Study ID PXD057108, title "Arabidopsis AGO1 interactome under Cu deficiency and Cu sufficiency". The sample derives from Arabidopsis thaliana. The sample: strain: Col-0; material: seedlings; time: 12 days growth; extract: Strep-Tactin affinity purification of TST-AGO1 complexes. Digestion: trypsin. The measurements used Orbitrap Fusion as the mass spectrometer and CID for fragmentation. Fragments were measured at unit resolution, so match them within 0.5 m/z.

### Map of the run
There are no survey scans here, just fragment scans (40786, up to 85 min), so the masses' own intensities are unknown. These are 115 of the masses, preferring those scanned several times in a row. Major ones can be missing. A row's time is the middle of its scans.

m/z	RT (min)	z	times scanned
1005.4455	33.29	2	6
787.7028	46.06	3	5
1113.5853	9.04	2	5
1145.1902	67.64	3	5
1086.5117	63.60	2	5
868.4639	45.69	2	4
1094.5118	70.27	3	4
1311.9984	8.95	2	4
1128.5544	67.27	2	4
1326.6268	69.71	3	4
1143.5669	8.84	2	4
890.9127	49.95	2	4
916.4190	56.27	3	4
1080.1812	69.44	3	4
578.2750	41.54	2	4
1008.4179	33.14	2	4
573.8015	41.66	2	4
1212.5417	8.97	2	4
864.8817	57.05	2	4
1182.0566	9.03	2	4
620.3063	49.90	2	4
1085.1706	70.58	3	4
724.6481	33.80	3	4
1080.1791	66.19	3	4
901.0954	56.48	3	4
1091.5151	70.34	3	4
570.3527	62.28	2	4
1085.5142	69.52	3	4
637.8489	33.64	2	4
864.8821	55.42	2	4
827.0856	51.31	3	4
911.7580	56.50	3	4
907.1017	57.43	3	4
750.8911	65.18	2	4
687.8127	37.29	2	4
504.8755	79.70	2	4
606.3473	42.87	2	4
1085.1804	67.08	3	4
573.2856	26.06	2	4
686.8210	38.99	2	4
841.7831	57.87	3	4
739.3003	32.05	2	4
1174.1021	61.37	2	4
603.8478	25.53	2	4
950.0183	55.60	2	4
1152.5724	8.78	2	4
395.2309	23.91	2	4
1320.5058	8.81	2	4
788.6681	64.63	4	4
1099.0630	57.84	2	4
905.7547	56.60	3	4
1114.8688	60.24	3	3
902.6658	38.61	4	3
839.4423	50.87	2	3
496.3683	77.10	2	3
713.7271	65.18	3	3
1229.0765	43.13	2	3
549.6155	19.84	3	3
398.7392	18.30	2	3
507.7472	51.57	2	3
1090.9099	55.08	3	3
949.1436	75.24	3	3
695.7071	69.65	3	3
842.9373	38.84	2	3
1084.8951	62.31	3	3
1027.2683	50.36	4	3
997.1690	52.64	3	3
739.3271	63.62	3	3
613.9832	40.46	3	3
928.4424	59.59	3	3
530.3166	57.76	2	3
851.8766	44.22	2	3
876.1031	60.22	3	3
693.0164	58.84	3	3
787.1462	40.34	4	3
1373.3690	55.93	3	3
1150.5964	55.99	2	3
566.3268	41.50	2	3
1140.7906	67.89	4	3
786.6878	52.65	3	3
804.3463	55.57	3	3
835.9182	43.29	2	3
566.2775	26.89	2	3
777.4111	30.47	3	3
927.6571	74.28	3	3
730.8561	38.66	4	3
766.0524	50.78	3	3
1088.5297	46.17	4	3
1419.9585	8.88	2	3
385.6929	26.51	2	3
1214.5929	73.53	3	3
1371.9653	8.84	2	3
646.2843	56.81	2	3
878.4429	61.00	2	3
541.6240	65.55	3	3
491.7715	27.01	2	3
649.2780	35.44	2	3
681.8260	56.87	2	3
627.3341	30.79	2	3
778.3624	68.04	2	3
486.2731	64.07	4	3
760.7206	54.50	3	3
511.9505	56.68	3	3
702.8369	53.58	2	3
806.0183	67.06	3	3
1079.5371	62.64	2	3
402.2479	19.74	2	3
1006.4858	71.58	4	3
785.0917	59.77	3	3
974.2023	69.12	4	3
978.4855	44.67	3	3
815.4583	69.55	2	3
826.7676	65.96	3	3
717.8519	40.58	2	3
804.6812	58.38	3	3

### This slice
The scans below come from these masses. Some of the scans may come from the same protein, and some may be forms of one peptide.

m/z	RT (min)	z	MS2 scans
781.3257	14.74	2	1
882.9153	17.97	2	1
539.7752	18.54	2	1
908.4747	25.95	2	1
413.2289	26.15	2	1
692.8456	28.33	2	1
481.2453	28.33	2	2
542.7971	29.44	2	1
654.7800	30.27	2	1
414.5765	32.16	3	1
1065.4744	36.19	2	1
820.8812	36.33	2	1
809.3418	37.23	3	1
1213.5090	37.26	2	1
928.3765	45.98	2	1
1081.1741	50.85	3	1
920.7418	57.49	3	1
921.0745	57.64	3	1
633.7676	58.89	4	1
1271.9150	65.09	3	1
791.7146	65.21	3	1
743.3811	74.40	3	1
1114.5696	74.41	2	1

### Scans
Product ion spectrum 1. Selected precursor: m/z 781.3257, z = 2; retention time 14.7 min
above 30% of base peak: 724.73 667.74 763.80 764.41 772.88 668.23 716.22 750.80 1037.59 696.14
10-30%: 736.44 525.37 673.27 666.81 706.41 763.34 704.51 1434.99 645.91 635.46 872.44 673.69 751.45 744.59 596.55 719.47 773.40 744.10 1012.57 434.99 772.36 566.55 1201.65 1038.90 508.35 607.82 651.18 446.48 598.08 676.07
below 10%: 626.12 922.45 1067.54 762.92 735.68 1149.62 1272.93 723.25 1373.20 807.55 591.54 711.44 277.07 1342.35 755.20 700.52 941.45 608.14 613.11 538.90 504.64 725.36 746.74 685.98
Putative peptide: SENGHDDGESTASAGK
Probability: 0.90
From: Calcium-binding EF hand family protein (AN1_LOCUS2300, A0A654ECX6)
Peaks accounted for: b5-17 508.35, b5 525.37, y14^2+ 673.69, y8 750.80, b7 755.20, precursor-18^2+ 772.36, y9 807.55, y10 922.45, b9 941.45, y11 1037.59

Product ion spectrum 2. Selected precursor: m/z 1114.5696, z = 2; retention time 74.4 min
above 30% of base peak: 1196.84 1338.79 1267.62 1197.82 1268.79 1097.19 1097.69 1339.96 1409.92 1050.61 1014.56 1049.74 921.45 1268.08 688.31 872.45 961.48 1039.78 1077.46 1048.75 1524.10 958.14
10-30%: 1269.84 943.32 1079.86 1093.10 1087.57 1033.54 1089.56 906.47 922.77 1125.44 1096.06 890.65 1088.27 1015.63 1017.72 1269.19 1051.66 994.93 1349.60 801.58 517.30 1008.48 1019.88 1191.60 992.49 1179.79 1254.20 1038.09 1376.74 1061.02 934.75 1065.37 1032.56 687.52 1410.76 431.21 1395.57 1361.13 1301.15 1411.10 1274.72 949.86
Putative peptide: EFGDQELAAAFQSFGIVLSAK
Probability: 0.90
From: RNA-binding protein BRN1 (BRN1, Q8LFS6)
Peaks accounted for: b4-18 431.21, y5 517.30, y7 687.52, b6-18 688.31, b7-18 801.58, b8-18 872.45, b8 or y17^2+ 890.65, y9 921.45, b9-18 943.32, b9 961.48, b10-18 1014.56, b10-18 isotope 1015.63, b10 1032.56, y10 1049.74, b11 or y11-17 1179.79, y11 1196.84, y11 isotope 1197.82, y12 1267.62, y13 1338.79, y13 isotope 1339.96, b13-18 1376.74, y14 1409.92, y14 isotope 1410.76

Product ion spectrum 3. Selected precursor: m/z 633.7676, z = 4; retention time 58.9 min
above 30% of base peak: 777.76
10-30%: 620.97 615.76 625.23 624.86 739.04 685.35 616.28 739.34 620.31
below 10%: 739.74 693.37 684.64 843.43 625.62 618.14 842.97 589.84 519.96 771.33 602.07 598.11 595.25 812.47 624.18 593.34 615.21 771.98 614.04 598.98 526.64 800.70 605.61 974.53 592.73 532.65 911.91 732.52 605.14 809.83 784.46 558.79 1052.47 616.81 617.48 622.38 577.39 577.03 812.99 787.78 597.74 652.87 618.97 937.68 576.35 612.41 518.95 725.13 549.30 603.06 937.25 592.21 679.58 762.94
Putative peptide: DSDYSHGFGFDDHDPFGSTGPFK
Probability: 0.90
From: Calcium-binding EF hand family protein (AN1_LOCUS2300, A0A654ECX6)
Peaks accounted for: y5 549.30, y19^3+ 684.64, y7 693.37, y20^3+ 739.04, y21^3+ 777.76, y10 1052.47

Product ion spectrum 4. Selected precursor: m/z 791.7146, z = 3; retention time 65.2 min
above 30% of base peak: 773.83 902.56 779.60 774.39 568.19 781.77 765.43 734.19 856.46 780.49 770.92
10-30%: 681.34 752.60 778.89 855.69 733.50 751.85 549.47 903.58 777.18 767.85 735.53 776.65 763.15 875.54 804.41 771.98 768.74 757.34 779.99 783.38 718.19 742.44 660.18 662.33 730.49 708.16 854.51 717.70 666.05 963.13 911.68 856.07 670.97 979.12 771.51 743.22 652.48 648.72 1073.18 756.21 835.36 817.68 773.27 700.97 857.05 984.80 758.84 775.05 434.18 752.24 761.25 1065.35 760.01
Putative peptide: QFSGFVSDDSIGEQAAALDSSLK isolated at M+1
Probability: 0.45
Next best: QFSGFVSDDSIGEQ[Deamidated]AAALDSSLK, probability 0.10; anything else, probability 0.45
From: hypothetical protein (AXX17_At1g17890, A0A178W6J0), if the peptide is right
Fragments explained for the leading candidate: y4 434.18, y5 549.47, y6 662.33, y7 733.50, y8 804.41, b17^2+ 856.07, y9 875.54

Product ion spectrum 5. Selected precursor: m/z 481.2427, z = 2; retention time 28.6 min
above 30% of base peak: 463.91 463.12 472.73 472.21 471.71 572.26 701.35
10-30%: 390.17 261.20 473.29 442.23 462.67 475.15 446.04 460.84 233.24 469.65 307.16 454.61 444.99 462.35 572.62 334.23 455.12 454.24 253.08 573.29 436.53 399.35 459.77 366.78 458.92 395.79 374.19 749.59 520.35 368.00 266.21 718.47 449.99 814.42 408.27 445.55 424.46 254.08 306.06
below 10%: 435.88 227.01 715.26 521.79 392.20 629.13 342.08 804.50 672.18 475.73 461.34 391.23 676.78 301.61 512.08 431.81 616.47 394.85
Putative peptide: FIEPGENR
Probability: 0.98
From: 3-isopropylmalate dehydratase small subunit 2 (SSU2, Q9ZW84)
Peaks accounted for: a2 233.24, b2 261.20, b3 390.17, b3 isotope 391.23, precursor-18^2+ 472.21, y4 475.15, y5 572.26, y6 701.35, y7 814.42

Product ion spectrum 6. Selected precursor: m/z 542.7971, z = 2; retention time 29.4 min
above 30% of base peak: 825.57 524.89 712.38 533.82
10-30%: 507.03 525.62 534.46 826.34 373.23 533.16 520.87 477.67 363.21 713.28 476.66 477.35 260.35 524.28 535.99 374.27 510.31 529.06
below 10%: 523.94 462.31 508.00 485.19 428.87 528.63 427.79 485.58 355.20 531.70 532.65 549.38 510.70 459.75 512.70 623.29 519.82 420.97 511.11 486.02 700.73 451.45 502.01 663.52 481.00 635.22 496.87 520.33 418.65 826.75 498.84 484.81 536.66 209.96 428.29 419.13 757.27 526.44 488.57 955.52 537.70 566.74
Putative peptide: MKIYSVSTR
Probability: 0.99
From: Multiple organellar RNA editing factor 8, chloroplastic/mitochondrial (MORF8, Q9LKA5)
Peaks accounted for: b3-18 355.20, y3 363.21, b3 373.23, y4 462.31, y8^2+ 477.35, precursor-18^2+ 533.82, y5 549.38, b5 623.29, y6 712.38, y6 isotope 713.28, y7 825.57

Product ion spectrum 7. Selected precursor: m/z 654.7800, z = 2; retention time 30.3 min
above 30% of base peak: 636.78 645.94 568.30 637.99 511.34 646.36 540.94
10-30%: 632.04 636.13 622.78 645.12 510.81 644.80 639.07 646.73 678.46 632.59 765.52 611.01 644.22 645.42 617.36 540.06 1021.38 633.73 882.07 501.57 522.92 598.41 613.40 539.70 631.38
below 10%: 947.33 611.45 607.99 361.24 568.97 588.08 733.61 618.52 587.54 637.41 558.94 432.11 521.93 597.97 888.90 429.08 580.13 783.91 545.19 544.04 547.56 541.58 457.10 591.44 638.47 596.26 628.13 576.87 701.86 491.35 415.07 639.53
Putative peptide: [Acetyl]-MDPASSSSSNQR
Probability: 0.95
From: YTH domain-containing family protein (Q9LVM8)
Peaks accounted for: a4 429.08, b4 457.10, y10^2+ 510.81, b5 544.04, y11^2+ 568.30, y5 591.44, b6 631.38, precursor-18^2+ 645.94, y6 678.46, y7 765.52

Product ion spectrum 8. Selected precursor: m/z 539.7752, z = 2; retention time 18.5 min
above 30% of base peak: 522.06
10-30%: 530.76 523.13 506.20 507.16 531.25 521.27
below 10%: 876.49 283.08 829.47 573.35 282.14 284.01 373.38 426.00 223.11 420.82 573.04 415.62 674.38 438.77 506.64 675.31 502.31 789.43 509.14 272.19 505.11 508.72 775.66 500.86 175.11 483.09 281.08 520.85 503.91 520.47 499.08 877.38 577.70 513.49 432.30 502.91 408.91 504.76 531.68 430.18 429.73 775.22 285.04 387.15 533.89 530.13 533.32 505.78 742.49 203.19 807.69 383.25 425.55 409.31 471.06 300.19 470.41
Putative peptide: TTTTTAETPR
Probability: 0.99
From: Calcium-binding EF hand family protein (AN1_LOCUS2300, A0A654ECX6)
Peaks accounted for: y2 272.19, y3 373.38, y8^2+ 438.77, y4 502.31, b5 506.20, precursor-18^2+ 530.76, y5 573.35, y6 674.38, b8-18 789.43, y8 876.49, y8 isotope 877.38

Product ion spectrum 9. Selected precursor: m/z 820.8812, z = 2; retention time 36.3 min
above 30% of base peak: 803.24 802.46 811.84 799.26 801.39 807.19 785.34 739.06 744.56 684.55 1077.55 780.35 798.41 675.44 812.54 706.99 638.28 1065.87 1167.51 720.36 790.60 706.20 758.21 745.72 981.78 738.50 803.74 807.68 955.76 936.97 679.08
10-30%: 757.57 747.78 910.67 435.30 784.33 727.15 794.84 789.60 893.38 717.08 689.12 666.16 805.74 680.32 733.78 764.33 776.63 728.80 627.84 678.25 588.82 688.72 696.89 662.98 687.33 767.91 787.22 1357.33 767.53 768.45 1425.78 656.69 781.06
Putative peptide: NTSGNPLQNHSLETE
Probability: 0.99
From: Emb1273 (AXX17_At1g43680, A0A178W402)
Peaks accounted for: b7 684.55, b13^2+ 696.89, precursor-18^2+ 811.84, y10 1167.51, y13 1425.78

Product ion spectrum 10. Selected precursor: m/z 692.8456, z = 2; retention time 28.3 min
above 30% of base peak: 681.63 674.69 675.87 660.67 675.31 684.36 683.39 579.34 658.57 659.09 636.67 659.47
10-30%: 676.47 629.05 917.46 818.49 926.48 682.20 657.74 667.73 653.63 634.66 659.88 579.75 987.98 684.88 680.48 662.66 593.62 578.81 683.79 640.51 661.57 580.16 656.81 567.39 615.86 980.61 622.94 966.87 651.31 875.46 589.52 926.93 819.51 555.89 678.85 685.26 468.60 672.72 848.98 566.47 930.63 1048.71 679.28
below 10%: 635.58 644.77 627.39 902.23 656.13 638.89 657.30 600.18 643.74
Putative peptide: GAAHMVPYAQPSR
Probability: 0.90
From: Serine carboxypeptidase-like 42 (SCPL42, Q9FH05)
Peaks accounted for: b6 567.39, y11^2+ 629.05, precursor-18^2+ 683.39, y7 818.49, y7 isotope 819.51, y8 917.46, y9 1048.71

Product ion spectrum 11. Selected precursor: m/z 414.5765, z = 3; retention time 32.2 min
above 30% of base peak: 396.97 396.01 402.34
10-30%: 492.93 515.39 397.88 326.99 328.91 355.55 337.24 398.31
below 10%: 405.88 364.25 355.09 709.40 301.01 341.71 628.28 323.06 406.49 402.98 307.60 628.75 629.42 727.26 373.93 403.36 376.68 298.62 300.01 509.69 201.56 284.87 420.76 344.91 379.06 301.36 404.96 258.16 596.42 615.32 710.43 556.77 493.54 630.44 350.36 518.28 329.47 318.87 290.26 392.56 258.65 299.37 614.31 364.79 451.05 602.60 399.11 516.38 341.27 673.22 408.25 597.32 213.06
Putative peptide: EKNELILPASK
Probability: 0.99
From: Protein RRC1 (RRC1, Q9C5J3)
Peaks accounted for: b6-18^2+ 355.55, b6^2+ 364.25, y4 402.34, y9^2+ 492.93, y5 515.39, y5 isotope 516.38, b5 614.31

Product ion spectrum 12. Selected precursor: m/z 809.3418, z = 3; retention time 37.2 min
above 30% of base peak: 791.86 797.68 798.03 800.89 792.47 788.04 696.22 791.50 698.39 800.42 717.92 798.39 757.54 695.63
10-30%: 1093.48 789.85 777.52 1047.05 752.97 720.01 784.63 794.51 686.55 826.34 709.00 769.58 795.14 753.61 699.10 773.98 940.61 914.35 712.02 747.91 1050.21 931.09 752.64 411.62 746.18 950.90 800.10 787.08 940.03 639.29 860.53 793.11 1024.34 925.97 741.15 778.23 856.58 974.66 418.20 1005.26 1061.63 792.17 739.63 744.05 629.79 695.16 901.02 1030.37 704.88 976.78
Putative peptide: YDSFNAQSYDSSSNNNASETPK
Probability: 0.90
From: Calcium-binding EF hand family protein (AN1_LOCUS2300, A0A654ECX6)
Peaks accounted for: b6 698.39, b13-18^2+ 717.92, y7 746.18, y14^2+ 757.54, y15^2+ 800.89, b7 826.34, y8 860.53, b18^2+ 976.78, y10 1061.63

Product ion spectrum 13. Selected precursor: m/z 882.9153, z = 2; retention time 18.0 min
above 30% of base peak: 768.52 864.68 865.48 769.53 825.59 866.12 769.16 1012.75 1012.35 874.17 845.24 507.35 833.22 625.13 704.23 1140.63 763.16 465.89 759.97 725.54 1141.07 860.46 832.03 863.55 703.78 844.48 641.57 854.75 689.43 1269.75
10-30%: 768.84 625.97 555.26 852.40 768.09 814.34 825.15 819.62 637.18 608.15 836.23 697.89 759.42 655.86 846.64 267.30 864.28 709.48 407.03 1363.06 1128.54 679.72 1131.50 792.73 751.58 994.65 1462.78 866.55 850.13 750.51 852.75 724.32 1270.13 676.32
Putative peptide: TQEHEKESASTYAAGR
Probability: 0.99
From: Protein RRC1 (RRC1, Q9C5J3)
Peaks accounted for: b5-17 608.15, b5 625.13, y13^2+ 704.23, y7 725.54, y14^2+ 768.52, b7-18 864.28, precursor-18^2+ 874.17, y10 1012.75, y11 1140.63, y12 1269.75, b13 1462.78

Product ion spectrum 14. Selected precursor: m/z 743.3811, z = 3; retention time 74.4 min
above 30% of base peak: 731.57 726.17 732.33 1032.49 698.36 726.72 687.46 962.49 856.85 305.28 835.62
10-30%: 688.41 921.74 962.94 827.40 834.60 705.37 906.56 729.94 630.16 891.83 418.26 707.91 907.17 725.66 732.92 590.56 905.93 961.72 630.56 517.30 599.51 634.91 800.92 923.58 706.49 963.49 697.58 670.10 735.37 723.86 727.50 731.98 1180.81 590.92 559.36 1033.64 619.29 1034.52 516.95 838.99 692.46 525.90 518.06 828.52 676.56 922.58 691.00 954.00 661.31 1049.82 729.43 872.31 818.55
Same neutral mass as scan 2, in a different charge state and at about the same time. Shared peaks include scan 2's b10, y5, y7 and y9.
Putative peptide: EFGDQELAAAFQSFGIVLSAK
Probability: 0.99
From: RNA-binding protein BRN1 (BRN1, Q8LFS6)
Peaks accounted for: y3 305.28, y4 418.26, y5 517.30, y6 630.56, y13^2+ 670.10, y7 687.46, y14^2+ 705.37, y8 834.60, b16^2+ 856.85, b8-18 872.31, b17^2+ 905.93, y9 921.74, y9 isotope 922.58, b18^2+ 962.49, b10 1032.49, b10 isotope 1033.64

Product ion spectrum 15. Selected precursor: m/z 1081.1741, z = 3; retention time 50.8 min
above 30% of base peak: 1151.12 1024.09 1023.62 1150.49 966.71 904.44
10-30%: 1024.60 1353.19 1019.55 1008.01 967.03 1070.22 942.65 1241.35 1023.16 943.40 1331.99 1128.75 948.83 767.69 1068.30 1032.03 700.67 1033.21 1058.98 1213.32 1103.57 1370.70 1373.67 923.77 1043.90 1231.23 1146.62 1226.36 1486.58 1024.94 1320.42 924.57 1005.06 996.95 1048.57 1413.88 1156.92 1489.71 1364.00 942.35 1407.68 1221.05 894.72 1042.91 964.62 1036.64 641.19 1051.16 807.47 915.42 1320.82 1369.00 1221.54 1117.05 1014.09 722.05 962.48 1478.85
Putative peptide: KSYFDDSVPSTPAYSTSDFGGKPFASETPR
Probability: 0.90
From: Calcium-binding EF hand family protein (AN1_LOCUS2300, A0A654ECX6)
Peaks accounted for: b5 641.19, y7 807.47, y8 904.44, b8 942.35, y19^2+ 1008.01, b29^3+ 1023.62, b19^2+ 1048.57, y11 1146.62, y22^2+ 1150.49, b26^2+ 1370.70

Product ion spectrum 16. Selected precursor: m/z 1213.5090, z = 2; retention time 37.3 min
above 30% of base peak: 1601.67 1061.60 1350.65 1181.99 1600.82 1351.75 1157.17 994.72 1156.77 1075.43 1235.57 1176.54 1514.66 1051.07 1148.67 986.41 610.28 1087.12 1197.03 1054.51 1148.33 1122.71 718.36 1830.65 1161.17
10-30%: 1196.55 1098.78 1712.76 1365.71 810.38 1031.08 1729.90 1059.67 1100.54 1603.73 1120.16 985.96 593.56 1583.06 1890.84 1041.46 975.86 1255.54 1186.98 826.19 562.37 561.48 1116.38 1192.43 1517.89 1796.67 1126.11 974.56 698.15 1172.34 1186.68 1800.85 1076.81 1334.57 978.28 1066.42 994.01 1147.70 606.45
Same neutral mass as scan 12, in a different charge state and at about the same time. Recurring here: scan 12's b6, b7 and y10.
Putative peptide: YDSFNAQSYDSSSNNNASETPK
Probability: 0.90
From: Calcium-binding EF hand family protein (AN1_LOCUS2300, A0A654ECX6)
Peaks accounted for: y5 561.48, b5-17 610.28, b6 698.15, b7 826.19, y9 974.56, y19^2+ 1031.08, b9-17 1059.67, y10 1061.60, y11 1148.67, y12 1235.57, y13 1350.65, y13 isotope 1351.75, b12 1365.71, y15 1600.82

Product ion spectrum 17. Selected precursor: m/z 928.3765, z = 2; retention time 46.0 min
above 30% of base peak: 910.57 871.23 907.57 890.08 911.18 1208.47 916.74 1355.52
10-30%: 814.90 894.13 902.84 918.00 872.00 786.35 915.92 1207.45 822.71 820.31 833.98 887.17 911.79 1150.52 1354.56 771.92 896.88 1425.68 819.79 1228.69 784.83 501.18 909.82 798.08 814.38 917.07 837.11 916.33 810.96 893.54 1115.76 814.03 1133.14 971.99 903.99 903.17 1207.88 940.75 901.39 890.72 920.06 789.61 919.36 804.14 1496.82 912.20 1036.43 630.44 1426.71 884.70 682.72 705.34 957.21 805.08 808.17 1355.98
Putative peptide: EDEKEESMDDKEDEK
Probability: 0.35
Next best: anything else, probability 0.65
From: DEK domain-containing chromatin-associated protein 4 (DEK4, F4K4Y5), if the peptide is right
Peaks accounted for: precursor-18^2+ 919.36, y10-18 1207.45, b10 1208.47, y11 1354.56

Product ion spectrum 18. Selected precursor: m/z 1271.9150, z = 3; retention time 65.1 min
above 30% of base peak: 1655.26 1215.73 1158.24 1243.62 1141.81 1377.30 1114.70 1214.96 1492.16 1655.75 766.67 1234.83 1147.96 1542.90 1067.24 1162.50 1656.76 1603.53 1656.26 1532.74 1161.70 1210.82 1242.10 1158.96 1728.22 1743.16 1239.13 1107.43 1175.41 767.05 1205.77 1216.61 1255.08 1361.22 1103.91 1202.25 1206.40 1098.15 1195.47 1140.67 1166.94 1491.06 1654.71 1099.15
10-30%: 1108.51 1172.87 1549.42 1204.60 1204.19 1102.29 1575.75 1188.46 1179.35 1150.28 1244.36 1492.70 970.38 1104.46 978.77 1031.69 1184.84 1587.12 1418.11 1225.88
Putative peptide: FDELPDDFDPSGRPGSFDDGDPQ[Deamidated]TTNLYVGNLSPK
Probability: 0.20
Next best: FDELPDDFDPSGRPGSFDDGDPQTTNLYVGNLSPK isolated at M+1, probability 0.10; anything else, probability 0.70
From: Protein RRC1 (RRC1, Q9C5J3), if the peptide is right
Fragments explained for the leading candidate: y10 1104.46, b21^2+ or y32^3+ 1141.81, y22^2+ 1162.50, y33^3+ 1184.84, y11 1205.77, y27^2+ 1418.11, y28^2+ 1492.16, y14 1532.74, y29^2+ 1549.42, y31^2+ 1655.26

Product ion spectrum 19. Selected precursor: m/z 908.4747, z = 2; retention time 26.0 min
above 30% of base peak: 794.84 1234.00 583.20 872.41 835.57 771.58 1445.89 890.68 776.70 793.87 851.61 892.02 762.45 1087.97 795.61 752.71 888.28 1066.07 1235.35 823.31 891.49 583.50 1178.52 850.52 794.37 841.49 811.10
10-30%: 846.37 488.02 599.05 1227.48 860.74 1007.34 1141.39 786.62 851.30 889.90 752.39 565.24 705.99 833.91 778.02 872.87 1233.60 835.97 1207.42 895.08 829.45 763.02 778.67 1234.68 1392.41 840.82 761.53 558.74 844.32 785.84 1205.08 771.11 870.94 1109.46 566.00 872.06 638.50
Putative peptide: KNQPDPAPSENLHIQK
Probability: 0.99
From: hypothetical protein (AXX17_At1g17890, A0A178W6J0)
Peaks accounted for: b5 583.50, y5 638.50, y6 752.71, y11 1234.00, y13 1445.89

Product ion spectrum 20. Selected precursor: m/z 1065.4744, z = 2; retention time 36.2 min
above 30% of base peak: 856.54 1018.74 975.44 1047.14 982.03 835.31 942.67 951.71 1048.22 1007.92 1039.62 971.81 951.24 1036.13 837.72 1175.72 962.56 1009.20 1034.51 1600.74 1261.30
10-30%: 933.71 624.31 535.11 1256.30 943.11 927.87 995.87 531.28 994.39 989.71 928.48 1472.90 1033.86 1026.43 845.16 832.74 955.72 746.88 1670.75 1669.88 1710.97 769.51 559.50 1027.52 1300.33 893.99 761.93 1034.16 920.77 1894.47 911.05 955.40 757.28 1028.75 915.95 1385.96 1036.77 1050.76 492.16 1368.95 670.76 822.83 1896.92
Putative peptide: EVDVSSKEGEDVSFSDADSK
Probability: 0.99
From: Calcium-binding EF hand family protein (AN1_LOCUS2300, A0A654ECX6)
Peaks accounted for: y5 535.11, y14^2+ 757.28, y7 769.51, y8 856.54, y17^2+ 893.99, y18^2+ 951.71, y9 955.72, b11 1175.72, y15 1600.74, b16 1710.97, b18 1896.92

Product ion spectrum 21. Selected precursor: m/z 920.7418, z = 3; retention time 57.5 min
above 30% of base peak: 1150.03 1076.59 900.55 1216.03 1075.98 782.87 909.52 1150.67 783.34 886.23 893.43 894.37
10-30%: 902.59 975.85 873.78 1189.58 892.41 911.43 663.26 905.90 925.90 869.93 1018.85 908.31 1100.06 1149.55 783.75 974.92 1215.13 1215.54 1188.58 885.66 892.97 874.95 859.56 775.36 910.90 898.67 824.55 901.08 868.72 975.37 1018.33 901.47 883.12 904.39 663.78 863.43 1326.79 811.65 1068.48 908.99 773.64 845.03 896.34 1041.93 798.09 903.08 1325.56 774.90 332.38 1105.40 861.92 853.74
Putative peptide: SPFMFDSVPSTPAAHDDFSNNSFSR
Probability: 0.99
From: Calcium-binding EF hand family protein (AN1_LOCUS2300, A0A654ECX6)
Peaks accounted for: y11^2+ 663.26, y14^2+ 782.87, y23^3+ 859.56, b17-18^2+ 892.97, b8 911.43, y17^2+ 925.90, y18^2+ 974.92, b18^2+ 975.85, b19^2+ or y19^2+ 1018.85, y20^2+ or b20^2+ 1075.98, y21^2+ 1149.55, y10 1188.58, y22^2+ 1215.13, y11 1325.56

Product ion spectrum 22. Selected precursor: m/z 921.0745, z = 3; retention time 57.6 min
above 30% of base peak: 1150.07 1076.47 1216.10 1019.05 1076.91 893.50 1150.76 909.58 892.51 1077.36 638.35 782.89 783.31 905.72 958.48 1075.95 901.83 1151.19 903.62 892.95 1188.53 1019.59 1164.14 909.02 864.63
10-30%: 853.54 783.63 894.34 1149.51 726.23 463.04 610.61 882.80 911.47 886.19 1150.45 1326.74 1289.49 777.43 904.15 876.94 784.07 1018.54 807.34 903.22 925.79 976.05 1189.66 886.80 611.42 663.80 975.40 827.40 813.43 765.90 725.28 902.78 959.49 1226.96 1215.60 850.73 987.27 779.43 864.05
Against scan 21, the neutral mass is about 1.00 Da heavier. The peaks in common include scan 21's b8, y14^2+, y17^2+ and y22^2+.
Putative peptide: SPFMFDSVPSTPAAHDDFSNN[Deamidated]SFSR
Probability: 0.60
Next best: SPFMFDSVPSTPAAHDDFSN[Deamidated]NSFSR, probability 0.10; SPFMFDSVPSTPAAHDDFSNNSFSR isolated at M+1, probability 0.10; anything else, probability 0.20
From: Calcium-binding EF hand family protein (AN1_LOCUS2300, A0A654ECX6), if the peptide is right
Fragments explained for the leading candidate: b4 463.04, b12-18^2+ 638.35, y11^2+ 663.80, y6 or b6 725.28, y14^2+ 783.31, b17^2+ 901.83, b8 911.47, y17^2+ 925.79, y18^2+ or b18^2+ 975.40, y19^2+ or b19^2+ 1019.05, b20^2+ 1075.95, y20^2+ 1076.91, y21^2+ 1150.07, y22^2+ 1215.60, y23^2+ 1289.49, y11 1326.74

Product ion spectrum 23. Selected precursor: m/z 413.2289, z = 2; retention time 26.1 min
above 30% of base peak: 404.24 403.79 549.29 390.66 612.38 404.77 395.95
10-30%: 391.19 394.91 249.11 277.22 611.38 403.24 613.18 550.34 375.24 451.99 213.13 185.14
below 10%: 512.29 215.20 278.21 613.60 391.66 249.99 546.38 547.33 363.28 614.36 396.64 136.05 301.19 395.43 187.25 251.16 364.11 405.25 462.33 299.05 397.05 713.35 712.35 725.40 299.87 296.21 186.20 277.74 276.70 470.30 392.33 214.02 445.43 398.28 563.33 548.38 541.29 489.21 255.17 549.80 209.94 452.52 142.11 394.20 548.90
Compared with scan 6, this peptide measures about 259.14 Da lighter. The peaks in common include scan 6's y3, y4, y5 and y6.
Putative peptide: IYSVSTR
Probability: 0.95
From: Multiple organellar RNA editing factor 8, chloroplastic/mitochondrial (MORF8, Q9LKA5)
Peaks accounted for: imm(Y) 136.05, a2 249.11, b2 277.22, y3 363.28, precursor-18^2+ 404.24, y4 462.33, y5 549.29, y6 712.35

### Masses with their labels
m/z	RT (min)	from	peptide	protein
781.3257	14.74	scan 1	SENGHDDGESTASAGK	Calcium-binding EF hand family protein (A0A654ECX6)
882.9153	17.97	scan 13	TQEHEKESASTYAAGR	RRC1
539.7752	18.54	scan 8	TTTTTAETPR	Calcium-binding EF hand family protein (A0A654ECX6)
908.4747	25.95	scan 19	KNQPDPAPSENLHIQK	hypothetical protein (A0A178W6J0)
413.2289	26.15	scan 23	IYSVSTR	MORF8
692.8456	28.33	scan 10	GAAHMVPYAQPSR	SCPL42
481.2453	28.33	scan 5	FIEPGENR	SSU2
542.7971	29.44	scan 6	MKIYSVSTR	MORF8
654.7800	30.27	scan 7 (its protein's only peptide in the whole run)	[Acetyl]-MDPASSSSSNQR	YTH domain-containing family protein (Q9LVM8) (rests on one peptide)
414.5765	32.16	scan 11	EKNELILPASK	RRC1
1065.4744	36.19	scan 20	EVDVSSKEGEDVSFSDADSK	Calcium-binding EF hand family protein (A0A654ECX6)
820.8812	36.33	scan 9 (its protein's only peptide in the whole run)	NTSGNPLQNHSLETE	Emb1273 (A0A178W402) (rests on one peptide)
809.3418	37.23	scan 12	YDSFNAQSYDSSSNNNASETPK	Calcium-binding EF hand family protein (A0A654ECX6)
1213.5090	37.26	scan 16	YDSFNAQSYDSSSNNNASETPK	Calcium-binding EF hand family protein (A0A654ECX6)
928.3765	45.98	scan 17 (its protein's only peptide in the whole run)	EDEKEESMDDKEDEK (only a guess)	DEK4, if the peptide is right (rests on one peptide)
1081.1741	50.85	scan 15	KSYFDDSVPSTPAYSTSDFGGKPFASETPR	Calcium-binding EF hand family protein (A0A654ECX6)
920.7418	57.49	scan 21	SPFMFDSVPSTPAAHDDFSNNSFSR	Calcium-binding EF hand family protein (A0A654ECX6)
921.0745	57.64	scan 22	SPFMFDSVPSTPAAHDDFSNN[Deamidated]SFSR (uncertain)	Calcium-binding EF hand family protein (A0A654ECX6), if the peptide is right
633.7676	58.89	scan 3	DSDYSHGFGFDDHDPFGSTGPFK	Calcium-binding EF hand family protein (A0A654ECX6)
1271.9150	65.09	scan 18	FDELPDDFDPSGRPGSFDDGDPQ[Deamidated]TTNLYVGNLSPK (only a guess)	RRC1, if the peptide is right
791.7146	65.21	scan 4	QFSGFVSDDSIGEQAAALDSSLK isolated at M+1 (only a guess)	hypothetical protein (A0A178W6J0), if the peptide is right
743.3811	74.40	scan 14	EFGDQELAAAFQSFGIVLSAK	BRN1
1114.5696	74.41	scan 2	EFGDQELAAAFQSFGIVLSAK	BRN1

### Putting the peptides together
- Scans 1, 3, 8, 12, 15, 16, 20 and 21: 7 peptides of Calcium-binding EF hand family protein (AN1_LOCUS2300, A0A654ECX6). These scans cover residues 833-852, 905-920, 1070-1099, 1108-1132, 1173-1194 and 1208-1240 of its 1248 residues. Scan 22 may belong here too.
- Scans 6 and 23: 2 peptides of Multiple organellar RNA editing factor 8, chloroplastic/mitochondrial (MORF8, Q9LKA5). These scans cover residues 136-144 of its 395 residues.
- Scans 11 and 13: 2 peptides of Protein RRC1 (RRC1, Q9C5J3). These scans cover residues 412-427 and 732-742 of its 946 residues. Scan 18 may belong here too.